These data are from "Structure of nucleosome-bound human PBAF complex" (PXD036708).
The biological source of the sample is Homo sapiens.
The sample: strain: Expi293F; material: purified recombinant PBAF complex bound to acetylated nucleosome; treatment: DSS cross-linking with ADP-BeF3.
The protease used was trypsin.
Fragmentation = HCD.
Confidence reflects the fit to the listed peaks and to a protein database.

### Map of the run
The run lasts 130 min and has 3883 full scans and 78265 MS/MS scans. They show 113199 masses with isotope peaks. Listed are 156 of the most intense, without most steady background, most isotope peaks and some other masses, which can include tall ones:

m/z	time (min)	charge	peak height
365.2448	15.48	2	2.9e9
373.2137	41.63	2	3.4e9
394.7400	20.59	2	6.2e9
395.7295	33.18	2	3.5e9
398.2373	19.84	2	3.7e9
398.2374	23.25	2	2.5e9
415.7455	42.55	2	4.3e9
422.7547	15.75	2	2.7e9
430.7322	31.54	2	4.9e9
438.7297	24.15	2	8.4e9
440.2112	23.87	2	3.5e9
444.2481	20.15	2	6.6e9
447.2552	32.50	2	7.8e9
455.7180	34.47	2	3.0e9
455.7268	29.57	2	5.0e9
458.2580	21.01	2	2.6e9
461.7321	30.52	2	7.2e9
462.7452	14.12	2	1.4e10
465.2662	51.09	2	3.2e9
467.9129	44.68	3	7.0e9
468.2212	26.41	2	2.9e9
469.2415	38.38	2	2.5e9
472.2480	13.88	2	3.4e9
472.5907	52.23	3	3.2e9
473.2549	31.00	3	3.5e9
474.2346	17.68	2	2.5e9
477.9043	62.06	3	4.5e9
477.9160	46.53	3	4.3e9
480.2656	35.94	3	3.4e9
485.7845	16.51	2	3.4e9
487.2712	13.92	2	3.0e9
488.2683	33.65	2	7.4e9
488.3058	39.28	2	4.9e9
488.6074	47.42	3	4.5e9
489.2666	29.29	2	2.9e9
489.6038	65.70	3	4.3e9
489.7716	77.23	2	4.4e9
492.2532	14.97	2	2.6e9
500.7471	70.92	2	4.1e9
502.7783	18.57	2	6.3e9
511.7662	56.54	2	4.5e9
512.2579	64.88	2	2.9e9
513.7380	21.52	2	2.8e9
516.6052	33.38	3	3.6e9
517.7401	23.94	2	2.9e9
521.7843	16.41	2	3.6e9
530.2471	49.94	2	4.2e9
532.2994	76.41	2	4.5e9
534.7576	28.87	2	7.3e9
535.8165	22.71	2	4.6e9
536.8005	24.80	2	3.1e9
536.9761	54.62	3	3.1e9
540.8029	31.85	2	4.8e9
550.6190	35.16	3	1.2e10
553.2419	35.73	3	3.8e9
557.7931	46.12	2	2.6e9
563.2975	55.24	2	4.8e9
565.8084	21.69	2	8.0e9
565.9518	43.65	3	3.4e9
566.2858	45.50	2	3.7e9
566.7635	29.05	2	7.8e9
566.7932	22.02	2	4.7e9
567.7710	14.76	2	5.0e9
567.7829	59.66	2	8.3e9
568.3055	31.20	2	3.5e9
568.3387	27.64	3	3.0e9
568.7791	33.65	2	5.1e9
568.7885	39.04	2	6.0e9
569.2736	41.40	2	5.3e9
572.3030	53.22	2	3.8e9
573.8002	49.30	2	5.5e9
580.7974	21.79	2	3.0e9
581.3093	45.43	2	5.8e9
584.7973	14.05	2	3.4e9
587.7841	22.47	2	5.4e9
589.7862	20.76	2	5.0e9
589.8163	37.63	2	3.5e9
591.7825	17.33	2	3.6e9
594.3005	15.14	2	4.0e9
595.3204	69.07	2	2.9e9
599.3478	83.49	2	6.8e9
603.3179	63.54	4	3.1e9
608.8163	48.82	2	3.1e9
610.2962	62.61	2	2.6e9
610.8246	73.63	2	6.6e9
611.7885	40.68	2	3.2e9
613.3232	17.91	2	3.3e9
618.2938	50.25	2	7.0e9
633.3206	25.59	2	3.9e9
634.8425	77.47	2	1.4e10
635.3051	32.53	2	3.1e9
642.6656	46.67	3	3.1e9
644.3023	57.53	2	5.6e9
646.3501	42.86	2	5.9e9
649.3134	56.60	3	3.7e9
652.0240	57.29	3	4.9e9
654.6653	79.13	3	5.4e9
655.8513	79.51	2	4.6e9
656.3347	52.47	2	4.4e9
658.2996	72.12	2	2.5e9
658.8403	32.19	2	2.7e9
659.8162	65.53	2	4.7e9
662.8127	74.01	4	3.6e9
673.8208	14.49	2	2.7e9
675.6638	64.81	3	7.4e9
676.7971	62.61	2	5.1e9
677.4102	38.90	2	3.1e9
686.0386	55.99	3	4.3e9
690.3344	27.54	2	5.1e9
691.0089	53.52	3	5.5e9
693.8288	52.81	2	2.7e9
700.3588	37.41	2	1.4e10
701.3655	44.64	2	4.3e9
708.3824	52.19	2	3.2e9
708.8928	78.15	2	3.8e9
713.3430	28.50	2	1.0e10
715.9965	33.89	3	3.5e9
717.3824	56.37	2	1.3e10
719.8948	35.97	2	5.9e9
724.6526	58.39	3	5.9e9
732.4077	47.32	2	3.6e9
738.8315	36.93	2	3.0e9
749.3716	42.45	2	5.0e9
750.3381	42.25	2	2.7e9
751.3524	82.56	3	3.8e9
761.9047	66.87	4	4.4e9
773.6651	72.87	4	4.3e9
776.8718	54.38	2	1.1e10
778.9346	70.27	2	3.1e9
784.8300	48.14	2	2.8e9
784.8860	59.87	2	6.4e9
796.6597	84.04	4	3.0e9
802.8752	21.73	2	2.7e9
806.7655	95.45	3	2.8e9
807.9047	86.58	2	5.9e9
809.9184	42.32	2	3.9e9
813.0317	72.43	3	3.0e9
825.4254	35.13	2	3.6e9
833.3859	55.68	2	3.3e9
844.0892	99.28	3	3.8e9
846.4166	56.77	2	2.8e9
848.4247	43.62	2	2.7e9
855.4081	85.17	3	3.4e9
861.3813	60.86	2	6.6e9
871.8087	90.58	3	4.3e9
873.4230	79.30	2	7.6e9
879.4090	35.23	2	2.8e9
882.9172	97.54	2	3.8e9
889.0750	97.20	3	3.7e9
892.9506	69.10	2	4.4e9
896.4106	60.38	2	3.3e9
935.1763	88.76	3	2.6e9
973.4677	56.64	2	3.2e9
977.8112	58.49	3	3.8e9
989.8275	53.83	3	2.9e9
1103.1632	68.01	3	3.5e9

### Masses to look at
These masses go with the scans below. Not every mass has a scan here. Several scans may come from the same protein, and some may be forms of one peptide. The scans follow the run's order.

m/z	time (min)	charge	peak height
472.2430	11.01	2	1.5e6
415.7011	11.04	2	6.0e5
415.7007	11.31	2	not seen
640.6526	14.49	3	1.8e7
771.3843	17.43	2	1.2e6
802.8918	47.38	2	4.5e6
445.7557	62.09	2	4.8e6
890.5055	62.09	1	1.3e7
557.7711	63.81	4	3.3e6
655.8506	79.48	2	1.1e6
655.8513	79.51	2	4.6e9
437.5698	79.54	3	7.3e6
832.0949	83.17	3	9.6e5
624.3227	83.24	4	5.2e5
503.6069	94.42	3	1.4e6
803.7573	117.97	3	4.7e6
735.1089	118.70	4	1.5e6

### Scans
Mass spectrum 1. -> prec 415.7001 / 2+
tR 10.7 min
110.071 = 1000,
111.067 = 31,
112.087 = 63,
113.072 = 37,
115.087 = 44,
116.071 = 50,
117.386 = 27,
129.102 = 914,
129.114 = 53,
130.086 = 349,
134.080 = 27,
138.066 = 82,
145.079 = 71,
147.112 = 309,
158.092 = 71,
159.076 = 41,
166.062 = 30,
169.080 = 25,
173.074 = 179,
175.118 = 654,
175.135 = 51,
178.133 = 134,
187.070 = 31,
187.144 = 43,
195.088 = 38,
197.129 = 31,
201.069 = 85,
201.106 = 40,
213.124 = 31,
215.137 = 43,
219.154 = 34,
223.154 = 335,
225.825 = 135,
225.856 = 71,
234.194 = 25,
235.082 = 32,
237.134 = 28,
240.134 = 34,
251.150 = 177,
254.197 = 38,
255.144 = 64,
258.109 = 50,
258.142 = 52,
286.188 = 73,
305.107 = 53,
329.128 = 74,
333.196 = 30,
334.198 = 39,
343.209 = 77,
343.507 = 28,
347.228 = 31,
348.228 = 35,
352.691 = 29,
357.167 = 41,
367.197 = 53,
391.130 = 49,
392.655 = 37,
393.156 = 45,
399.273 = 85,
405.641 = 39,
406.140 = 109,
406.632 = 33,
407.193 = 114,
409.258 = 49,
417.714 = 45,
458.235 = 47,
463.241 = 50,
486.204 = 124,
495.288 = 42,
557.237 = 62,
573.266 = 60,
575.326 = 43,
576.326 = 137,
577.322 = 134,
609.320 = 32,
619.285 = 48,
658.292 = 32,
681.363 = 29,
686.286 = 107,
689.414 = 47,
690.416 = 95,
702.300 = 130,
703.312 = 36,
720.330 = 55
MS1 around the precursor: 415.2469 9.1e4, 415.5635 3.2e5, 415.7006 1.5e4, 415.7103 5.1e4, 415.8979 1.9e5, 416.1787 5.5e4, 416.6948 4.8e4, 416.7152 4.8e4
Fragment annotation:
y1 +R: 175.12
y3 +AP: 343.21
y4 +D: 458.24
y5 +D: 573.27
y6 +E: 702.30
b2 +KE: 258.14
y1-NH3: 158.09
y2-NH3: 255.14
b2-H2O: 240.13
prec-NH3++: 407.19
imm. R-NH3: 112.09
imm. R: 129.11
Best match: KEDDAPR
Probability correct: 99%
From: Transcriptional repressor protein YY1 (YY1, P25490)

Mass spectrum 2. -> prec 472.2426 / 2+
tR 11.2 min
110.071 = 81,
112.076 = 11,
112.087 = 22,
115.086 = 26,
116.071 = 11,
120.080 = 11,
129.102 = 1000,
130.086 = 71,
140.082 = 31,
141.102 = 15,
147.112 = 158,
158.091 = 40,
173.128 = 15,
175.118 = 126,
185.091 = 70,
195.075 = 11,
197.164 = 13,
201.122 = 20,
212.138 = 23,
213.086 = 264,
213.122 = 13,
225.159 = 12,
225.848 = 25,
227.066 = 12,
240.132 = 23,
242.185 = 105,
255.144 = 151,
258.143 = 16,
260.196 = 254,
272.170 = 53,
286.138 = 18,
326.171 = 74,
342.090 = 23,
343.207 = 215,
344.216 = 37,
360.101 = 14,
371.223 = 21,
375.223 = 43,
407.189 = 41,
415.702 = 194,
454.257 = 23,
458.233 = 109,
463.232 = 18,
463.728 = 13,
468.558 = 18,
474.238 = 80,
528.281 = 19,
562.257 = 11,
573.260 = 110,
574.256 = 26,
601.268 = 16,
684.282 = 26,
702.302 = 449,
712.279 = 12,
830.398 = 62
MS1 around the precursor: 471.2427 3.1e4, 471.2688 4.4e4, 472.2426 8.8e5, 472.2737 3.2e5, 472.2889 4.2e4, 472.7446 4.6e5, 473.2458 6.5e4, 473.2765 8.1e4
Relative to scan 1, the neutral mass is about 113.08 Da heavier. The two peak together, so the shorter may have broken off the longer in the ion source. The peaks in common include that scan's y1, y3, y4, y5 and y6. Shifted by that mass: that scan's b2 to 371.22 (b3 here).
Fragment annotation:
y1 +R: 175.12
y2 +P: 272.17
y3 +A: 343.21
y4 +D: 458.23
y5 +D: 573.26
y6 +E: 702.30
y7 +K: 830.40
y7++: 415.70
b2 +IK: 242.19
b3 +E: 371.22
y1-NH3: 158.09
y2-NH3: 255.14
y7-NH3++: 407.19
b2-NH3: 225.16
prec-NH3++: 463.73
int(KE-H2O): 240.13
int(KE): 258.14
int(EDD-H2O): 342.09
int(EDD): 360.10
imm. R-NH3: 112.09
Best match: IKEDDAPR
Probability correct: 99%
From: Transcriptional repressor protein YY1 (YY1, P25490)

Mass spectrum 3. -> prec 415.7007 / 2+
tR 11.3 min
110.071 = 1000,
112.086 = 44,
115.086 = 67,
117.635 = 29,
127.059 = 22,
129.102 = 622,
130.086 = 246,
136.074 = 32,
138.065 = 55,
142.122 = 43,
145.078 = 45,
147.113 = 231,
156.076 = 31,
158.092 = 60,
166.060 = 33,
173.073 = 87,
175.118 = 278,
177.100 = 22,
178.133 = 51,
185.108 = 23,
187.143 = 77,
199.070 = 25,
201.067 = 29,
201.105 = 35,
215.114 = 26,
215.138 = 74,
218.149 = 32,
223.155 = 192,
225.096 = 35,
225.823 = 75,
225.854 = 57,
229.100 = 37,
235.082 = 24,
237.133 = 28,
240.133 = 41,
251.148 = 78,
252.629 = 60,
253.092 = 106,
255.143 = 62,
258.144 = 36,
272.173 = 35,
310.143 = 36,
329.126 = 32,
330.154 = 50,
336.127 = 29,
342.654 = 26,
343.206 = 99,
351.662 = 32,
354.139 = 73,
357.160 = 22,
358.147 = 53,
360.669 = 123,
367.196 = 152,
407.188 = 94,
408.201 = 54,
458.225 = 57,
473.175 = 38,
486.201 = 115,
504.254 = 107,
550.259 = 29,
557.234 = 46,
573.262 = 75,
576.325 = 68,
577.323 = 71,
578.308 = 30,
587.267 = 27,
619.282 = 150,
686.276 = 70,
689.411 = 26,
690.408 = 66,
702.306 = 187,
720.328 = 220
The same precursor as scan 1. Shared peaks include that scan's b2, y1, y3, y5 and y6.
Fragment annotation:
y1 +R: 175.12
y2 +P: 272.17
y3 +A: 343.21
y5 +DD: 573.26
y6 +E: 702.31
y6++: 351.66
b2 +KE: 258.14
y1-NH3: 158.09
y2-NH3: 255.14
y6-H2O++: 342.65
b2-H2O: 240.13
prec-NH3++: 407.19
imm. R-NH3: 112.09
Best match: KEDDAPR
Probability correct: 98%
From: Transcriptional repressor protein YY1 (YY1, P25490)

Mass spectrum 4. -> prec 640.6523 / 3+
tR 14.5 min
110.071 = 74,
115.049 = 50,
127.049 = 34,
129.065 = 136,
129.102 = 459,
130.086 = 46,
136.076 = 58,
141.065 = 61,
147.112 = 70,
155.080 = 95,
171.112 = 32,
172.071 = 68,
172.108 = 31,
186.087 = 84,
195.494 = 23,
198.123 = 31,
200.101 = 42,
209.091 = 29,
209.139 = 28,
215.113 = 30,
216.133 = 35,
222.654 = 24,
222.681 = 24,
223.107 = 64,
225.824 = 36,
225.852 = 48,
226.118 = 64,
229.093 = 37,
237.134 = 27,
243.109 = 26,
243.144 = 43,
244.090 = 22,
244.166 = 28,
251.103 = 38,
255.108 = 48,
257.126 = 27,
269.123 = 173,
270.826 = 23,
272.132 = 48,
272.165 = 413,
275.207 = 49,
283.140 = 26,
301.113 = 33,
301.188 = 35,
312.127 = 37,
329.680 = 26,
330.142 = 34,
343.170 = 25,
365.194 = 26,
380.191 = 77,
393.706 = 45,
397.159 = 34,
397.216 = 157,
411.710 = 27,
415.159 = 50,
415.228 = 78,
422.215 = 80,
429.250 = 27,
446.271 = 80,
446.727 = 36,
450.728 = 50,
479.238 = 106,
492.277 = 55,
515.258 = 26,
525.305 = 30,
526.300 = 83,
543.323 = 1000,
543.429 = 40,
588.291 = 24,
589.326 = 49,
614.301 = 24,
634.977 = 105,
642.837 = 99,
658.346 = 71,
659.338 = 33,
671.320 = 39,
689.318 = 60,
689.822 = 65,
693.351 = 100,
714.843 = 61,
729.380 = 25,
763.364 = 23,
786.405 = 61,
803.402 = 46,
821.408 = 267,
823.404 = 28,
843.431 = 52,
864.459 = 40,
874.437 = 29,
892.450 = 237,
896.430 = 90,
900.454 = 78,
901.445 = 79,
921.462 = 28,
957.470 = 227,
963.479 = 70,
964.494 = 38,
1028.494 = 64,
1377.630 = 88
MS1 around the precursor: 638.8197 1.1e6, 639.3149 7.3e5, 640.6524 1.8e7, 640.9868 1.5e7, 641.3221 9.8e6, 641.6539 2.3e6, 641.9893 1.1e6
Fragment annotation:
y1 +K: 147.11
y2 +K: 275.21
y4 +GN: 446.27
y5 +P: 543.32
y5++: 272.17
y6 +D: 658.35
y6++: 329.68
y7 +A: 729.38
y7++: 365.19
y8 +G: 786.41
y8++: 393.71
y9 +G: 843.43
y9++: 422.22
y10 +G: 900.45
y10++: 450.73
y11 +G: 957.47
y11++: 479.24
y12 +A: 1028.49
y15++ +AGA: 614.30
y17++ +GG: 671.32
y18++ +S: 714.84
y21++ +SYL: 896.43
b2 +KS: 216.13
b4 +YL: 492.28
b7 +SGG: 693.35
b9 +AG: 821.41
b10 +A: 892.45
b10++: 446.73
b11 +A: 963.48
b17: 1377.63
b17++: 689.32
y1-H2O: 129.10
y1-NH3: 130.09
y4-NH3: 429.25
y5-NH3: 526.30
b2-H2O: 198.12
b9-H2O: 803.40
b10-H2O: 874.44
prec-NH3+++: 634.98
int(GG): 115.05
int(GA): 129.07
int(PG): 155.08
int(GN): 172.07
int(GGA): 186.09
int(AGA): 200.10
int(GGGG): 229.09
int(GGAG): 243.11
int(NK): 243.14
int(GAD): 244.09
int(PGN): 269.12
int(GGAD): 301.11
int(PGNK): 397.22
imm. Y: 136.08
b17++ isotope: 689.82
Best match: KSYLSGGAGAAGGGGADPGNKK
Probability correct: 99%
From: Transcriptional repressor protein YY1 (YY1, P25490)

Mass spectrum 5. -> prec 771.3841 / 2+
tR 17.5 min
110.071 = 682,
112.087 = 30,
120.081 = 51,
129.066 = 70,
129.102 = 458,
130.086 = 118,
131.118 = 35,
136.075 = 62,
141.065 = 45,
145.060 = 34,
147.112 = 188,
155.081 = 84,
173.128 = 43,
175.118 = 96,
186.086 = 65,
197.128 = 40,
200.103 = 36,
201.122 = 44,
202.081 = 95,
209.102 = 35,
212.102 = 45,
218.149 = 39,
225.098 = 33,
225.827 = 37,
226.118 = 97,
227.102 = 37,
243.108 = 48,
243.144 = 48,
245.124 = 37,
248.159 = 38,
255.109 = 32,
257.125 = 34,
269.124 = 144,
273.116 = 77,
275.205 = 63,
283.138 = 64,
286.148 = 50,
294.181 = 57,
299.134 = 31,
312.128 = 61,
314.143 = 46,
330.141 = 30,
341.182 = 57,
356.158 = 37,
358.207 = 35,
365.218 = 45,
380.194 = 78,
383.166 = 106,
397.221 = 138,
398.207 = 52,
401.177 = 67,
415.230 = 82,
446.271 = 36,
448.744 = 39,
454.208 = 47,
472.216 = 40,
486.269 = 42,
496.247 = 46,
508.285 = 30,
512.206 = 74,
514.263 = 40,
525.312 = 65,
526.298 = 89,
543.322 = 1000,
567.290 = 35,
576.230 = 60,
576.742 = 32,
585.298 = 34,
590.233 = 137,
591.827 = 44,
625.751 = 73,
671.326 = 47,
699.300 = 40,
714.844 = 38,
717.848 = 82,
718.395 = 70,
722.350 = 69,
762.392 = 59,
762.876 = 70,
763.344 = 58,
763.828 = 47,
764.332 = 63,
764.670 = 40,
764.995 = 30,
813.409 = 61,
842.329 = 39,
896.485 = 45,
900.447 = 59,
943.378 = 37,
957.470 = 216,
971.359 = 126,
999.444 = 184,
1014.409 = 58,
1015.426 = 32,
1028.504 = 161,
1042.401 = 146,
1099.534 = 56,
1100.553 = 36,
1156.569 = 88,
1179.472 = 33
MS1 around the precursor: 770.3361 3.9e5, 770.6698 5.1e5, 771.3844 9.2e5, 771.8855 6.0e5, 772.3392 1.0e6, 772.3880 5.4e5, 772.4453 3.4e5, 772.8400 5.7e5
Compared with scan 4, the neutral mass is about 378.18 Da lighter. Shared peaks include that scan's y2, y4, y5, y10, y11, y12, y17++ and y18++. Moved by the same mass: that scan's b10 to 514.26 (b7 here), b11 to 585.30 (b8 here), b17 to 999.44 (b14 here).
Fragment annotation:
y1 +K: 147.11
y2 +K: 275.21
y4 +GN: 446.27
y5 +P: 543.32
y10: 900.45
y11 +G: 957.47
y12 +A: 1028.50
y13 +A: 1099.53
y14 +G: 1156.57
y17++ +GGA: 671.33
y18++ +S: 714.84
b2 +LS: 201.12
b7: 514.26
b8 +A: 585.30
b14: 999.44
y1-H2O: 129.10
y1-NH3: 130.09
y5-NH3: 526.30
b7-H2O: 496.25
b8-H2O: 567.29
a2: 173.13
prec-NH3++: 762.88
int(GGA): 186.09
int(AGA): 200.10
int(SGG): 202.08
int(GGAG): 243.11
int(GAGA): 257.13
int(PGN): 269.12
int(SGGA): 273.12
int(PGNK): 397.22
Best match: LSGGAGAAGGGGADPGNKK
Probability correct: 99%
From: Transcriptional repressor protein YY1 (YY1, P25490)

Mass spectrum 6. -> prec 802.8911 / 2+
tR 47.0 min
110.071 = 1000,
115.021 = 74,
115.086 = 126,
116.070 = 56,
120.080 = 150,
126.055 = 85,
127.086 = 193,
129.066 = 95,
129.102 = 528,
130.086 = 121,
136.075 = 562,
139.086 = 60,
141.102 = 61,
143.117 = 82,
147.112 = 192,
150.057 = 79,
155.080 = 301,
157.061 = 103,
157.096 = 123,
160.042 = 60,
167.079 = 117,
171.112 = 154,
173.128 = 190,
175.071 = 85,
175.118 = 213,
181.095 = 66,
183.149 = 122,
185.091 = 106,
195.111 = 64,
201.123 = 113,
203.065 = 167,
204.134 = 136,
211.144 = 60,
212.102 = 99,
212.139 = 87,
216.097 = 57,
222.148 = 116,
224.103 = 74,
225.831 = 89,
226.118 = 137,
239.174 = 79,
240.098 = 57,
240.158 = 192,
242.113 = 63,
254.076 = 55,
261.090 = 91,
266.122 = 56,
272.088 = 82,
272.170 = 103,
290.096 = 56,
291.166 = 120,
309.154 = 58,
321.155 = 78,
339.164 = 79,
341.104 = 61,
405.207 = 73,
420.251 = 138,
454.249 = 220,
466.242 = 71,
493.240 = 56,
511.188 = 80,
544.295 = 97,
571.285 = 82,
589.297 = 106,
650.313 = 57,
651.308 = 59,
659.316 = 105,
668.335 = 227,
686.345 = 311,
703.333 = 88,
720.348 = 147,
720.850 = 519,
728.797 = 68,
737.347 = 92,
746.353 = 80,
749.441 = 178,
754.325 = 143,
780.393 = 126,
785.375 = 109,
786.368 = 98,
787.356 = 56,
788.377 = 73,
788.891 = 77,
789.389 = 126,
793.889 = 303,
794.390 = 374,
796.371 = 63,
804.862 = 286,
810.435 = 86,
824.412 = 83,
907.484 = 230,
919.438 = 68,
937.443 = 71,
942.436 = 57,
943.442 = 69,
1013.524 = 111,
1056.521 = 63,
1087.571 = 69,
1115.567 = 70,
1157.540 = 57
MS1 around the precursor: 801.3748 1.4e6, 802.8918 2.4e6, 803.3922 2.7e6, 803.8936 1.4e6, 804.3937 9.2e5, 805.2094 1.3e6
Fragment annotation: none made
Best match: unknown

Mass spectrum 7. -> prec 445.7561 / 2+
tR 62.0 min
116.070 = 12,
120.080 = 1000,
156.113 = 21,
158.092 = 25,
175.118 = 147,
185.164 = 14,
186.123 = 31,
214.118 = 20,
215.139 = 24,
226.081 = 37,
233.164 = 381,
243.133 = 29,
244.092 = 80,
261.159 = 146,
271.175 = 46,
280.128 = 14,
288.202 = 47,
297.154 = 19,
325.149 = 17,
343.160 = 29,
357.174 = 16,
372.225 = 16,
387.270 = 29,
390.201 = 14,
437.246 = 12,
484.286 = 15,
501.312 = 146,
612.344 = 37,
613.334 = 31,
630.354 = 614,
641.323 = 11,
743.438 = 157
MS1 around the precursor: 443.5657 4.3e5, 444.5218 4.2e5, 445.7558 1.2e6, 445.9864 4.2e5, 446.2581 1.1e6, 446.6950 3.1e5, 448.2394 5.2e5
Fragment annotation:
y1 +R: 175.12
y2 +I: 288.20
y3 +V: 387.27
y4 +N: 501.31
y5 +E: 630.35
y6 +L: 743.44
y6++: 372.23
b2 +FL: 261.16
b3 +E: 390.20
y1-NH3: 158.09
y2-NH3: 271.18
y4-NH3: 484.29
y5-H2O: 612.34
y5-NH3: 613.33
a2: 233.16
prec-NH3++: 437.25
int(NV-CO): 186.12
int(NV): 214.12
int(LE-CO): 215.14
int(EN-H2O): 226.08
int(LE): 243.13
int(EN): 244.09
int(ENV-H2O): 325.15
int(ENV): 343.16
int(LEN): 357.17
imm. F: 120.08
Best match: FLENVIR
Probability correct: 99%
From: Histone H4 (H4C1, P62805)

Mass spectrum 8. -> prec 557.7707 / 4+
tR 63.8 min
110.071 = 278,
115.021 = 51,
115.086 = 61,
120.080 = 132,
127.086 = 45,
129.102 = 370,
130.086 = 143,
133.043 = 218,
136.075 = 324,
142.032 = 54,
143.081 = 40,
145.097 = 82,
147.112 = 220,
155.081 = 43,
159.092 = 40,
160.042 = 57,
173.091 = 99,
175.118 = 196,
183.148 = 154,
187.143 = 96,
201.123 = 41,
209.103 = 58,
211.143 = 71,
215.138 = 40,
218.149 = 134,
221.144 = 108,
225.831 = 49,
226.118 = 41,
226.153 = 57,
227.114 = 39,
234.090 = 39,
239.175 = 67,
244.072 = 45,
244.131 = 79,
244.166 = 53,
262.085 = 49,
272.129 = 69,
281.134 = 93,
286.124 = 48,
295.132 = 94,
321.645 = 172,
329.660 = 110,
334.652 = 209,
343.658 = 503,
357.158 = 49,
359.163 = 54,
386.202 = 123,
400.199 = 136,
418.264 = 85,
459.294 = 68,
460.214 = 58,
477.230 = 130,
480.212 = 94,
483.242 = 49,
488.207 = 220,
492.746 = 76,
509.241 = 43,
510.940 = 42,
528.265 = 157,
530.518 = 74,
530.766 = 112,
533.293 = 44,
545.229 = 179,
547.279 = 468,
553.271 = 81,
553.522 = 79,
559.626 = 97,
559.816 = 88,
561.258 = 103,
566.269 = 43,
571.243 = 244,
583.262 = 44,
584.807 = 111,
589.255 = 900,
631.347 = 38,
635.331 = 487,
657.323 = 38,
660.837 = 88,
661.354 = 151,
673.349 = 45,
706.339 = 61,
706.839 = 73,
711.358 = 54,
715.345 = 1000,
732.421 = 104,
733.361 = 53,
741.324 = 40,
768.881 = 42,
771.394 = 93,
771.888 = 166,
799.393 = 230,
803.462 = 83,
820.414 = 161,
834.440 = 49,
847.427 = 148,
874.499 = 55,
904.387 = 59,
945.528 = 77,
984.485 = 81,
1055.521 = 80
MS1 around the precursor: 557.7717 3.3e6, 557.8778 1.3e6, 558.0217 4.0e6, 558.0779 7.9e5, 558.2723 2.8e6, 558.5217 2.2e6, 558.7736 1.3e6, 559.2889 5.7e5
Fragment annotation:
y1 +K: 147.11
y2 +A: 218.15
y4 +SL: 418.26
y5 +D: 533.29
y6 +Q: 661.35
y7 +W: 847.43
y8 +H: 984.49
y8++: 492.75
y9 +A: 1055.52
y9++: 528.27
y10++ +I: 584.81
y11++ +T: 635.33
y12++ +C[Carbamidomethyl]: 715.35
y12+++: 477.23
y13++ +L: 771.89
y14++ +P: 820.41
y14+++: 547.28
b3 +SRD: 359.16
b4 +E: 488.21
b5 +T: 589.26
b5++: 295.13
b6++ +P: 343.66
b7 +L: 799.39
b7++: 400.20
b8++ +C[Carbamidomethyl]: 480.21
y1-H2O: 129.10
y1-NH3: 130.09
y2-NH3: 201.12
y12-H2O++: 706.34
y12-NH3++: 706.84
b2-NH3: 227.11
b5-H2O: 571.24
b5-H2O++: 286.12
b6-H2O++: 334.65
a4: 460.21
a5: 561.26
a7: 771.39
prec-H2O++++: 553.27
int(PL-CO): 183.15
int(TI-CO): 187.14
int(AH): 209.10
int(PL): 211.14
int(TI): 215.14
int(C[Carbamidomethyl]T-CO): 234.09
int(C[Carbamidomethyl]T-H2O): 244.07
int(C[Carbamidomethyl]T): 262.09
imm. H: 110.07
imm. C(cam): 133.04
imm. W: 159.09
prec-H2O++++ isotope: 553.52
Best match: SRDETPLC[Carbamidomethyl]TIAHWQDSLAK
Probability correct: 99%
From: AT-rich interactive domain-containing protein 1B (ARID1B, Q8NFD5)

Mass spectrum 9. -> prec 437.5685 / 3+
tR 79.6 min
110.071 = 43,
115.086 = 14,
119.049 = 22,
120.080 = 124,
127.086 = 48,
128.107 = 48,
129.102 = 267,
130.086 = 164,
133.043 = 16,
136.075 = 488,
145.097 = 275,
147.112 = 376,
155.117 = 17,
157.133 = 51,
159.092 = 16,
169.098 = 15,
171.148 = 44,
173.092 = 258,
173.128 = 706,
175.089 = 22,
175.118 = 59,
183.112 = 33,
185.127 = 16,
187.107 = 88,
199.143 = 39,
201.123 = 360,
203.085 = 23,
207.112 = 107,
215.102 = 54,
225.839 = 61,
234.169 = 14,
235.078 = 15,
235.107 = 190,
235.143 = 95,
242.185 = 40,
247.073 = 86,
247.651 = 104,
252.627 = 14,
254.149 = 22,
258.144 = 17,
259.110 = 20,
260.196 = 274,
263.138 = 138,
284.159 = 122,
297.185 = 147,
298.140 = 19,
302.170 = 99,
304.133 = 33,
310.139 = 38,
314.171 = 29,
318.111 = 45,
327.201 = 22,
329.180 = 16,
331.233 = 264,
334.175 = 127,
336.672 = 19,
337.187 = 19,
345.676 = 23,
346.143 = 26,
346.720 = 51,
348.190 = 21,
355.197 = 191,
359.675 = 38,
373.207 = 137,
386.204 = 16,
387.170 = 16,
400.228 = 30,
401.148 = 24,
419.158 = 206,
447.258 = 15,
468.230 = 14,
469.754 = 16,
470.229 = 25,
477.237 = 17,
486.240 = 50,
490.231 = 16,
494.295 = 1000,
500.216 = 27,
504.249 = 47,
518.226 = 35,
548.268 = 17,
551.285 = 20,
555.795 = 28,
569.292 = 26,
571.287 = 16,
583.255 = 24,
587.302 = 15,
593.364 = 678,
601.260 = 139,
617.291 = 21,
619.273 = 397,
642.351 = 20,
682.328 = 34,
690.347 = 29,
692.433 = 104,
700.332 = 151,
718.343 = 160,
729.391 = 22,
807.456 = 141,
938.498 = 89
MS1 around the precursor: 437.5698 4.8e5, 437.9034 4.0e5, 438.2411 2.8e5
Fragment annotation:
y1 +K: 147.11
y2 +L: 260.20
y3 +A: 331.23
y4 +Y: 494.30
y4++: 247.65
y5 +V: 593.36
y5++: 297.19
y6 +V: 692.43
y6++: 346.72
y7 +D: 807.46
y8 +M: 938.50
y8++: 469.75
y10++ +TA: 555.80
b2 +TV: 201.12
b3 +T: 302.17
b4 +A: 373.21
b5 +M: 504.25
b6 +D: 619.27
b7 +V: 718.34
y1-H2O: 129.10
y1-NH3: 130.09
y2-H2O: 242.19
b2-H2O: 183.11
b3-H2O: 284.16
b4-H2O: 355.20
b5-H2O: 486.24
b6-H2O: 601.26
b7-H2O: 700.33
a2: 173.13
a7: 690.35
int(TA-CO): 145.10
int(AL-CO): 157.13
int(VV-CO): 171.15
int(TA): 173.09
int(AM-CO): 175.09
int(AL): 185.13
int(DV-CO): 187.11
int(VV): 199.14
int(AM): 203.09
int(YA-CO): 207.11
int(DV): 215.10
int(YA): 235.11
int(VY-CO): 235.14
int(MD): 247.07
int(VY): 263.14
int(TAM): 304.13
int(DVV): 314.17
int(AMD): 318.11
int(VYA): 334.18
int(MDV): 346.14
int(YAL): 348.19
int(TAMD): 419.16
int(VYAL): 447.26
imm. Y: 136.08
Best match: TVTAMDVVYALK
Probability correct: 99%
From: Histone H4 (H4C1, P62805)

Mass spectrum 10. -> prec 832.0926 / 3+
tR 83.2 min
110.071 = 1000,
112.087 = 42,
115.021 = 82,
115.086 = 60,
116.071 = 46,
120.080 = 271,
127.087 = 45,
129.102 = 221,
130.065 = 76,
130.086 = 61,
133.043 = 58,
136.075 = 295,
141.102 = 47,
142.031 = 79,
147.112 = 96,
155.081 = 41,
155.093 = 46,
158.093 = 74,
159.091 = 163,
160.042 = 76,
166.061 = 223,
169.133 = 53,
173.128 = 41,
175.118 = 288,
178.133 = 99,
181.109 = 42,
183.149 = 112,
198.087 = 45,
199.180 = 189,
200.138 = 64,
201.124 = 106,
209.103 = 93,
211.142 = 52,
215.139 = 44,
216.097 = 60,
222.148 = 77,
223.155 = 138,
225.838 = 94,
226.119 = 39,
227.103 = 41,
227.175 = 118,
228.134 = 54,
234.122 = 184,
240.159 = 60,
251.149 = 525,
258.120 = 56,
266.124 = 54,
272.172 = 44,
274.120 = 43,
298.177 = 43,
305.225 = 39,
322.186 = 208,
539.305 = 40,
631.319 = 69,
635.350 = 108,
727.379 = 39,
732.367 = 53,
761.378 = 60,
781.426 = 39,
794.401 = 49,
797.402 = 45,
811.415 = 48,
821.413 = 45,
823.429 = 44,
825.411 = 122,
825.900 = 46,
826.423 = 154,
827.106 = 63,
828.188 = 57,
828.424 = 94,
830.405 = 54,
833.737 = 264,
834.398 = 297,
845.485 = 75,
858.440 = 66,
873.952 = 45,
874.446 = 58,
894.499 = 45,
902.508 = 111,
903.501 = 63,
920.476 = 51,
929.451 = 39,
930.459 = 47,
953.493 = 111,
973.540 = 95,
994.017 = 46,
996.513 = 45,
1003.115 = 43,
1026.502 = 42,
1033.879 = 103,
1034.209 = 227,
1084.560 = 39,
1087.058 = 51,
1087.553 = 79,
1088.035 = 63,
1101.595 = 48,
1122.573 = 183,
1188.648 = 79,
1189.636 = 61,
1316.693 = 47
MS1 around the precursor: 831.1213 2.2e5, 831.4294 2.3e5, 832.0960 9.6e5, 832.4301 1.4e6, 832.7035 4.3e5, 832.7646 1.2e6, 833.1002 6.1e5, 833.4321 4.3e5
Fragment annotation:
y1 +R: 175.12
y5: 635.35
y7 +PL: 845.49
y8 +G: 902.51
y9 +A: 973.54
y10 +Q: 1101.60
y11 +S: 1188.65
y12 +Q: 1316.69
y13++ +H: 727.38
y16++ +SWL: 920.48
y17++ +F: 994.02
y18++ +W: 1087.06
y19++ +A: 1122.57
y20+++ +H: 794.40
b2 +LH: 251.15
b3 +A: 322.19
b12++: 761.38
b14++ +AG: 825.41
b16++ +PL: 930.46
y1-NH3: 158.09
y10-NH3: 1084.56
a2: 223.16
prec-NH3+++: 826.42
int(GP-CO): 127.09
int(GP): 155.08
int(LS-CO): 173.13
int(HA-CO): 181.11
int(PL-CO): 183.15
int(QS-H2O): 198.09
int(LS): 201.12
int(HA): 209.10
int(PL): 211.14
int(QS): 216.10
int(AGP): 226.12
int(HQ): 266.12
int(SW): 274.12
int(PLS): 298.18
imm. H: 110.07
imm. R-NH3: 112.09
imm. F: 120.08
imm. Y: 136.08
imm. W: 159.09
y18++ isotope: 1087.55
Best match: LHAWFSWLHQSQAGPLPLSYR
Probability correct: 99%
From: Mannosyl-oligosaccharide glucosidase (MOGS, Q13724)

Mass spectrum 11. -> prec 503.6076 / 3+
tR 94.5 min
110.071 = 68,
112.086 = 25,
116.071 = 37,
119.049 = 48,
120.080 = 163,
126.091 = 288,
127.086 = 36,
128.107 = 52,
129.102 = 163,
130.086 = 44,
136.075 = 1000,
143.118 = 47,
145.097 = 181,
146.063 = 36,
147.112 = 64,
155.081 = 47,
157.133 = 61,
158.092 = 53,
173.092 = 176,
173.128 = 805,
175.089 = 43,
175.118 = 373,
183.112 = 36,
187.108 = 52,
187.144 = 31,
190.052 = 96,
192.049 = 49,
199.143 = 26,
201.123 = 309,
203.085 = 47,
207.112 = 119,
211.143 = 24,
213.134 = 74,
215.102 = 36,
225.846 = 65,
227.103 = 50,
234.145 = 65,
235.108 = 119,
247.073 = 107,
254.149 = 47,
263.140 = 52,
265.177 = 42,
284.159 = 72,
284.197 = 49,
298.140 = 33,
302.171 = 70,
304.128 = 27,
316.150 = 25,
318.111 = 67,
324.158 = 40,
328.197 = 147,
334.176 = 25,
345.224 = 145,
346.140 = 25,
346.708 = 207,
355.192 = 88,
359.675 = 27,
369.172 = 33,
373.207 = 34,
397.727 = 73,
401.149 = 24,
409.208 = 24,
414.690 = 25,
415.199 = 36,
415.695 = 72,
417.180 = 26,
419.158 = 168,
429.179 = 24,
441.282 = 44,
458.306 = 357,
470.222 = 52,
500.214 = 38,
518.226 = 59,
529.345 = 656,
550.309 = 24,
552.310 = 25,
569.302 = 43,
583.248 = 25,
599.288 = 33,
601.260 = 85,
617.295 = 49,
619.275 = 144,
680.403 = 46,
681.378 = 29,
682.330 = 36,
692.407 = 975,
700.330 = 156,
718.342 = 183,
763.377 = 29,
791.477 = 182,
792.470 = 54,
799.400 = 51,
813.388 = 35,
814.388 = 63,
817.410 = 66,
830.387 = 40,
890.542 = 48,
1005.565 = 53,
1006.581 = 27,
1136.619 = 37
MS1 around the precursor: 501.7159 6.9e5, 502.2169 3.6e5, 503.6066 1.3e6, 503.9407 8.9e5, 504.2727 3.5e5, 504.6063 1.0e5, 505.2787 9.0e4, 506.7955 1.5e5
Compared with scan 9, the neutral mass is about 198.12 Da heavier. The peaks in common include scan 9's b2, b3, b4, b6 and b7. Moved by the same mass, divided by the ion's charge: scan 9's y1 to 345.22 (y2 here), y2 to 458.31 (y3 here), y3 to 529.35 (y4 here), y4 to 692.41 (y5 here), y4++ to 346.71 (y5++ here).
Fragment annotation:
y1 +R: 175.12
y2 +K[Acetyl]: 345.22
y3 +L: 458.31
y4 +A: 529.35
y4++: 265.18
y5 +Y: 692.41
y5++: 346.71
y6 +V: 791.48
y7 +V: 890.54
y8 +D: 1005.57
y9 +M: 1136.62
b2 +TV: 201.12
b3 +T: 302.17
b4 +A: 373.21
b6 +MD: 619.28
b7 +V: 718.34
b8 +V: 817.41
y1-NH3: 158.09
y2-NH3: 328.20
y3-NH3: 441.28
b2-H2O: 183.11
b3-H2O: 284.16
b4-H2O: 355.19
b6-H2O: 601.26
b7-H2O: 700.33
b8-H2O: 799.40
a2: 173.13
int(TA-CO): 145.10
int(TA-H2O): 155.08
int(TA): 173.09
int(AM-CO): 175.09
int(DV-CO): 187.11
int(VV): 199.14
int(AM): 203.09
int(YA-CO): 207.11
int(DV): 215.10
int(YA): 235.11
int(MD): 247.07
int(VY): 263.14
int(LK[Acetyl]): 284.20
int(AMD): 318.11
int(VYA): 334.18
int(MDV): 346.14
int(AMDV): 417.18
int(TAMD): 419.16
imm. R-NH3: 112.09
imm. K(ac)-NH3: 126.09
imm. Y: 136.08
imm. K(ac): 143.12
Best match: TVTAMDVVYALK[Acetyl]R
Probability correct: 90%
From: Histone H4 (H4C1, P62805)

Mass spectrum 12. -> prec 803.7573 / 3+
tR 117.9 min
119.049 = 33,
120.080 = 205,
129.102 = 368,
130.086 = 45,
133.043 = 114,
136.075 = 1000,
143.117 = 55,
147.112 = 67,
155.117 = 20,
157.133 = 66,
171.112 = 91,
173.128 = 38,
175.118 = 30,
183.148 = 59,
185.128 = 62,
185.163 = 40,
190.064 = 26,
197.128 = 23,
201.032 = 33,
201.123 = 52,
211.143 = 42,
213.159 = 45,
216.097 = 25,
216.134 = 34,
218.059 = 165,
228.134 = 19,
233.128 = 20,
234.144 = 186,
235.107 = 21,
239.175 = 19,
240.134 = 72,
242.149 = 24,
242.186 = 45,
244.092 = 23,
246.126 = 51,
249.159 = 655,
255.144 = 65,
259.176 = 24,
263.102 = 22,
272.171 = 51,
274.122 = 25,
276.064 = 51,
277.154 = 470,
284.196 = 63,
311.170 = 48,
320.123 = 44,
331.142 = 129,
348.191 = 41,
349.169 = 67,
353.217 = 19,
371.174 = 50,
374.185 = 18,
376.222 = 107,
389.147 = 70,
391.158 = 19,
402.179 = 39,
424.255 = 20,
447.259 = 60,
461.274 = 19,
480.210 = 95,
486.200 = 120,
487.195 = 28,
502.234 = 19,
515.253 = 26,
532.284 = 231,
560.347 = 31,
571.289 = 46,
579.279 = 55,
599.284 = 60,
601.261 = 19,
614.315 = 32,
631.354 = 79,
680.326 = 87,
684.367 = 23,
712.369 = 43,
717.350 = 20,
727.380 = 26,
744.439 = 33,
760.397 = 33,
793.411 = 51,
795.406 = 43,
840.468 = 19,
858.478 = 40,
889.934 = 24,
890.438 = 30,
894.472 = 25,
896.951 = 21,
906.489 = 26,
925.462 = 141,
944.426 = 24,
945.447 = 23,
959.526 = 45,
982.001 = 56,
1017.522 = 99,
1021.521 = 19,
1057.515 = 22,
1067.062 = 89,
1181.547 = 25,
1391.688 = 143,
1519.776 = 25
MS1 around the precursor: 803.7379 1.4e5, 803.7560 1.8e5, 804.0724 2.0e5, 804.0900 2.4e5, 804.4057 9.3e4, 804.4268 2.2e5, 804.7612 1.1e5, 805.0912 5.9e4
Fragment annotation:
y1 +K: 147.11
y2 +S: 234.14
y3 +D: 349.17
y4 +M: 480.21
y5 +V: 579.28
y6 +T: 680.33
y7 +L: 793.41
y8 +L: 906.49
y9 +D: 1021.52
y10 +C[Carbamidomethyl]: 1181.55
y12 +PL: 1391.69
y13 +K: 1519.78
y13++: 760.40
y15++ +C[Carbamidomethyl]I: 896.95
y16++ +G: 925.46
y17++ +L: 982.00
y18++ +A: 1017.52
y19++ +V: 1067.06
b2 +YL: 277.15
b3 +V: 376.22
b4 +A: 447.26
b5 +L: 560.35
y1-H2O: 129.10
y1-NH3: 130.09
y2-H2O: 216.13
a2: 249.16
int(VA-CO): 143.12
int(AL-CO): 157.13
int(VA): 171.11
int(TV-CO): 173.13
int(PL-CO): 183.15
int(AL): 185.13
int(LV-CO): 185.16
int(GC[Carbamidomethyl]-CO): 190.06
int(TV): 201.12
int(PL): 211.14
int(LV): 213.16
int(GC[Carbamidomethyl]): 218.06
int(ALG): 242.15
int(IK): 242.19
int(C[Carbamidomethyl]I-CO): 246.13
int(C[Carbamidomethyl]I): 274.12
int(C[Carbamidomethyl]D): 276.06
int(LVA): 284.20
int(LGC[Carbamidomethyl]): 331.14
int(PLC[Carbamidomethyl]): 371.17
int(LC[Carbamidomethyl]D): 389.15
int(ALGC[Carbamidomethyl]): 402.18
int(PLC[Carbamidomethyl]D): 486.20
int(LC[Carbamidomethyl]DL): 502.23
int(PLC[Carbamidomethyl]DL): 599.28
int(PLC[Carbamidomethyl]DLL): 712.37
imm. C(cam): 133.04
imm. Y: 136.08
Best match: YLVALGC[Carbamidomethyl]IKPLC[Carbamidomethyl]DLLTVMDSK
Probability correct: 99%
From: Importin subunit alpha-6 (KPNA5, O15131)
Likely also present: FDGALNVDLTEFQTNLVPYPR, charge 3, m/z 803.74; its peaks: y1 175.12, b2 263.10, y2 272.17, b3 320.12, b4 391.16, y4 532.28, y5 631.35, b7 717.35, y6 744.44, y7 858.48, y8 959.53

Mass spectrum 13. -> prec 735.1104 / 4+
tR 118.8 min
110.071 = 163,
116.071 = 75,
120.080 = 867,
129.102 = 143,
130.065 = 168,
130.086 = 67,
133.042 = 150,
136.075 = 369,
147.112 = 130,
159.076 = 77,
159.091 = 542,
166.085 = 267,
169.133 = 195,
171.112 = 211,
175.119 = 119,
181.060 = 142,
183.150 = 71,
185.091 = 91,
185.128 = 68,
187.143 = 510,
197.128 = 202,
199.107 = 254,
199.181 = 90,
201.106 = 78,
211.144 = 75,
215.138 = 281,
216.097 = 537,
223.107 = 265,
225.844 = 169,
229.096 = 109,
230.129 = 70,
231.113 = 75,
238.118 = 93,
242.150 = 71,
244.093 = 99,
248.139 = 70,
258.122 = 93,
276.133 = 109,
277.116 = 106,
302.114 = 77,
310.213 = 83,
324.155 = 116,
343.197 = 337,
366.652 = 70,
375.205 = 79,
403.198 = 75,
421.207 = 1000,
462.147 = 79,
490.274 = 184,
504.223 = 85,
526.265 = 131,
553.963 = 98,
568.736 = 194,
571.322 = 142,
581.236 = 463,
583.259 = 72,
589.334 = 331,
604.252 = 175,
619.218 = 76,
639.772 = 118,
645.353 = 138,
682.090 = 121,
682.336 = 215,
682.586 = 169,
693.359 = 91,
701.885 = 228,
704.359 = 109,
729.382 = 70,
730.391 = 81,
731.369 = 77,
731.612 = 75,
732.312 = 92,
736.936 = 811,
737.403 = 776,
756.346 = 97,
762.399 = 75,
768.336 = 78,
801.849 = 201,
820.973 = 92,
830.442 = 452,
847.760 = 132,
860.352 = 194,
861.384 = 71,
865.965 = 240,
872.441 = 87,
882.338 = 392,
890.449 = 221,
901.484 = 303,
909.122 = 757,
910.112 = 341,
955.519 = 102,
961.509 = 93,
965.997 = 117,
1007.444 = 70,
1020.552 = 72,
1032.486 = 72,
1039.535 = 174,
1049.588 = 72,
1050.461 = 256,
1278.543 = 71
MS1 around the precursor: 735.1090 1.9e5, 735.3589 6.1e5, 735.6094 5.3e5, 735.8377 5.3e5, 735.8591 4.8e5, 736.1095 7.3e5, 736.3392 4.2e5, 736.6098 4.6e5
Fragment annotation:
y1 +K: 147.11
y9: 961.51
y12++ +TNI: 645.35
y13++ +L: 701.89
y14++ +A: 737.40
y15++ +W: 830.44
y15+++: 553.96
y16++ +A: 865.97
y17++ +A: 901.48
y18++ +E: 966.00
y19++ +F: 1039.54
y19+++: 693.36
b2 +NE: 244.09
b5 +NC[Carbamidomethyl]T: 619.22
b7 +LQ: 860.35
b11: 1278.54
y1-H2O: 129.10
y1-NH3: 130.09
y2-NH3++: 116.07
y6-NH3: 729.38
a2: 216.10
int(TLQ): 343.20
imm. H: 110.07
imm. F: 120.08
imm. C(cam): 133.04
imm. W: 159.09
Best match: NENC[Carbamidomethyl]TLQFEAAWALTNIASGTFLHTK
Probability correct: 99%
From: Importin subunit alpha-6 (KPNA5, O15131)

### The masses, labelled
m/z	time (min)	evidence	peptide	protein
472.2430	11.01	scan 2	IKEDDAPR	YY1
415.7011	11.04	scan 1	KEDDAPR	YY1
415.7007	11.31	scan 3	KEDDAPR	YY1
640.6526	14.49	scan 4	KSYLSGGAGAAGGGGADPGNKK	YY1
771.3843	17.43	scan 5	LSGGAGAAGGGGADPGNKK	YY1
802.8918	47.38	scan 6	unlabelled	-
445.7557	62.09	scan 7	FLENVIR	H4C1
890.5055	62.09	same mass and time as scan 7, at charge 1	FLENVIR	H4C1
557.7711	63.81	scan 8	SRDETPLC[Carbamidomethyl]TIAHWQDSLAK	ARID1B
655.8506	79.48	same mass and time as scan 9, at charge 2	TVTAMDVVYALK	H4C1
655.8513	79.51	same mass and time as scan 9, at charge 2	TVTAMDVVYALK	H4C1
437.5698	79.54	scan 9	TVTAMDVVYALK	H4C1
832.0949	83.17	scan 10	LHAWFSWLHQSQAGPLPLSYR	MOGS
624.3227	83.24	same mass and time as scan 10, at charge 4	LHAWFSWLHQSQAGPLPLSYR	MOGS
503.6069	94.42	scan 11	TVTAMDVVYALK[Acetyl]R	H4C1
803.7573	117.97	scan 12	YLVALGC[Carbamidomethyl]IKPLC[Carbamidomethyl]DLLTVMDSK	KPNA5
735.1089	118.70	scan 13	NENC[Carbamidomethyl]TLQFEAAWALTNIASGTFLHTK	KPNA5

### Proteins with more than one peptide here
- Scans 1, 2, 3, 4 and 5: 4 peptides of Transcriptional repressor protein YY1 (YY1, P25490). These scans cover residues 183-204 and 287-294 of its 414 residues.
- Scans 7, 9 and 11: 3 peptides of Histone H4 (H4C1, P62805). These scans cover residues 62-68 and 81-93 of its 103 residues.
- Scans 12 and 13: 2 peptides of Importin subunit alpha-6 (KPNA5, O15131). These scans cover residues 139-164 and 419-439 of its 539 residues.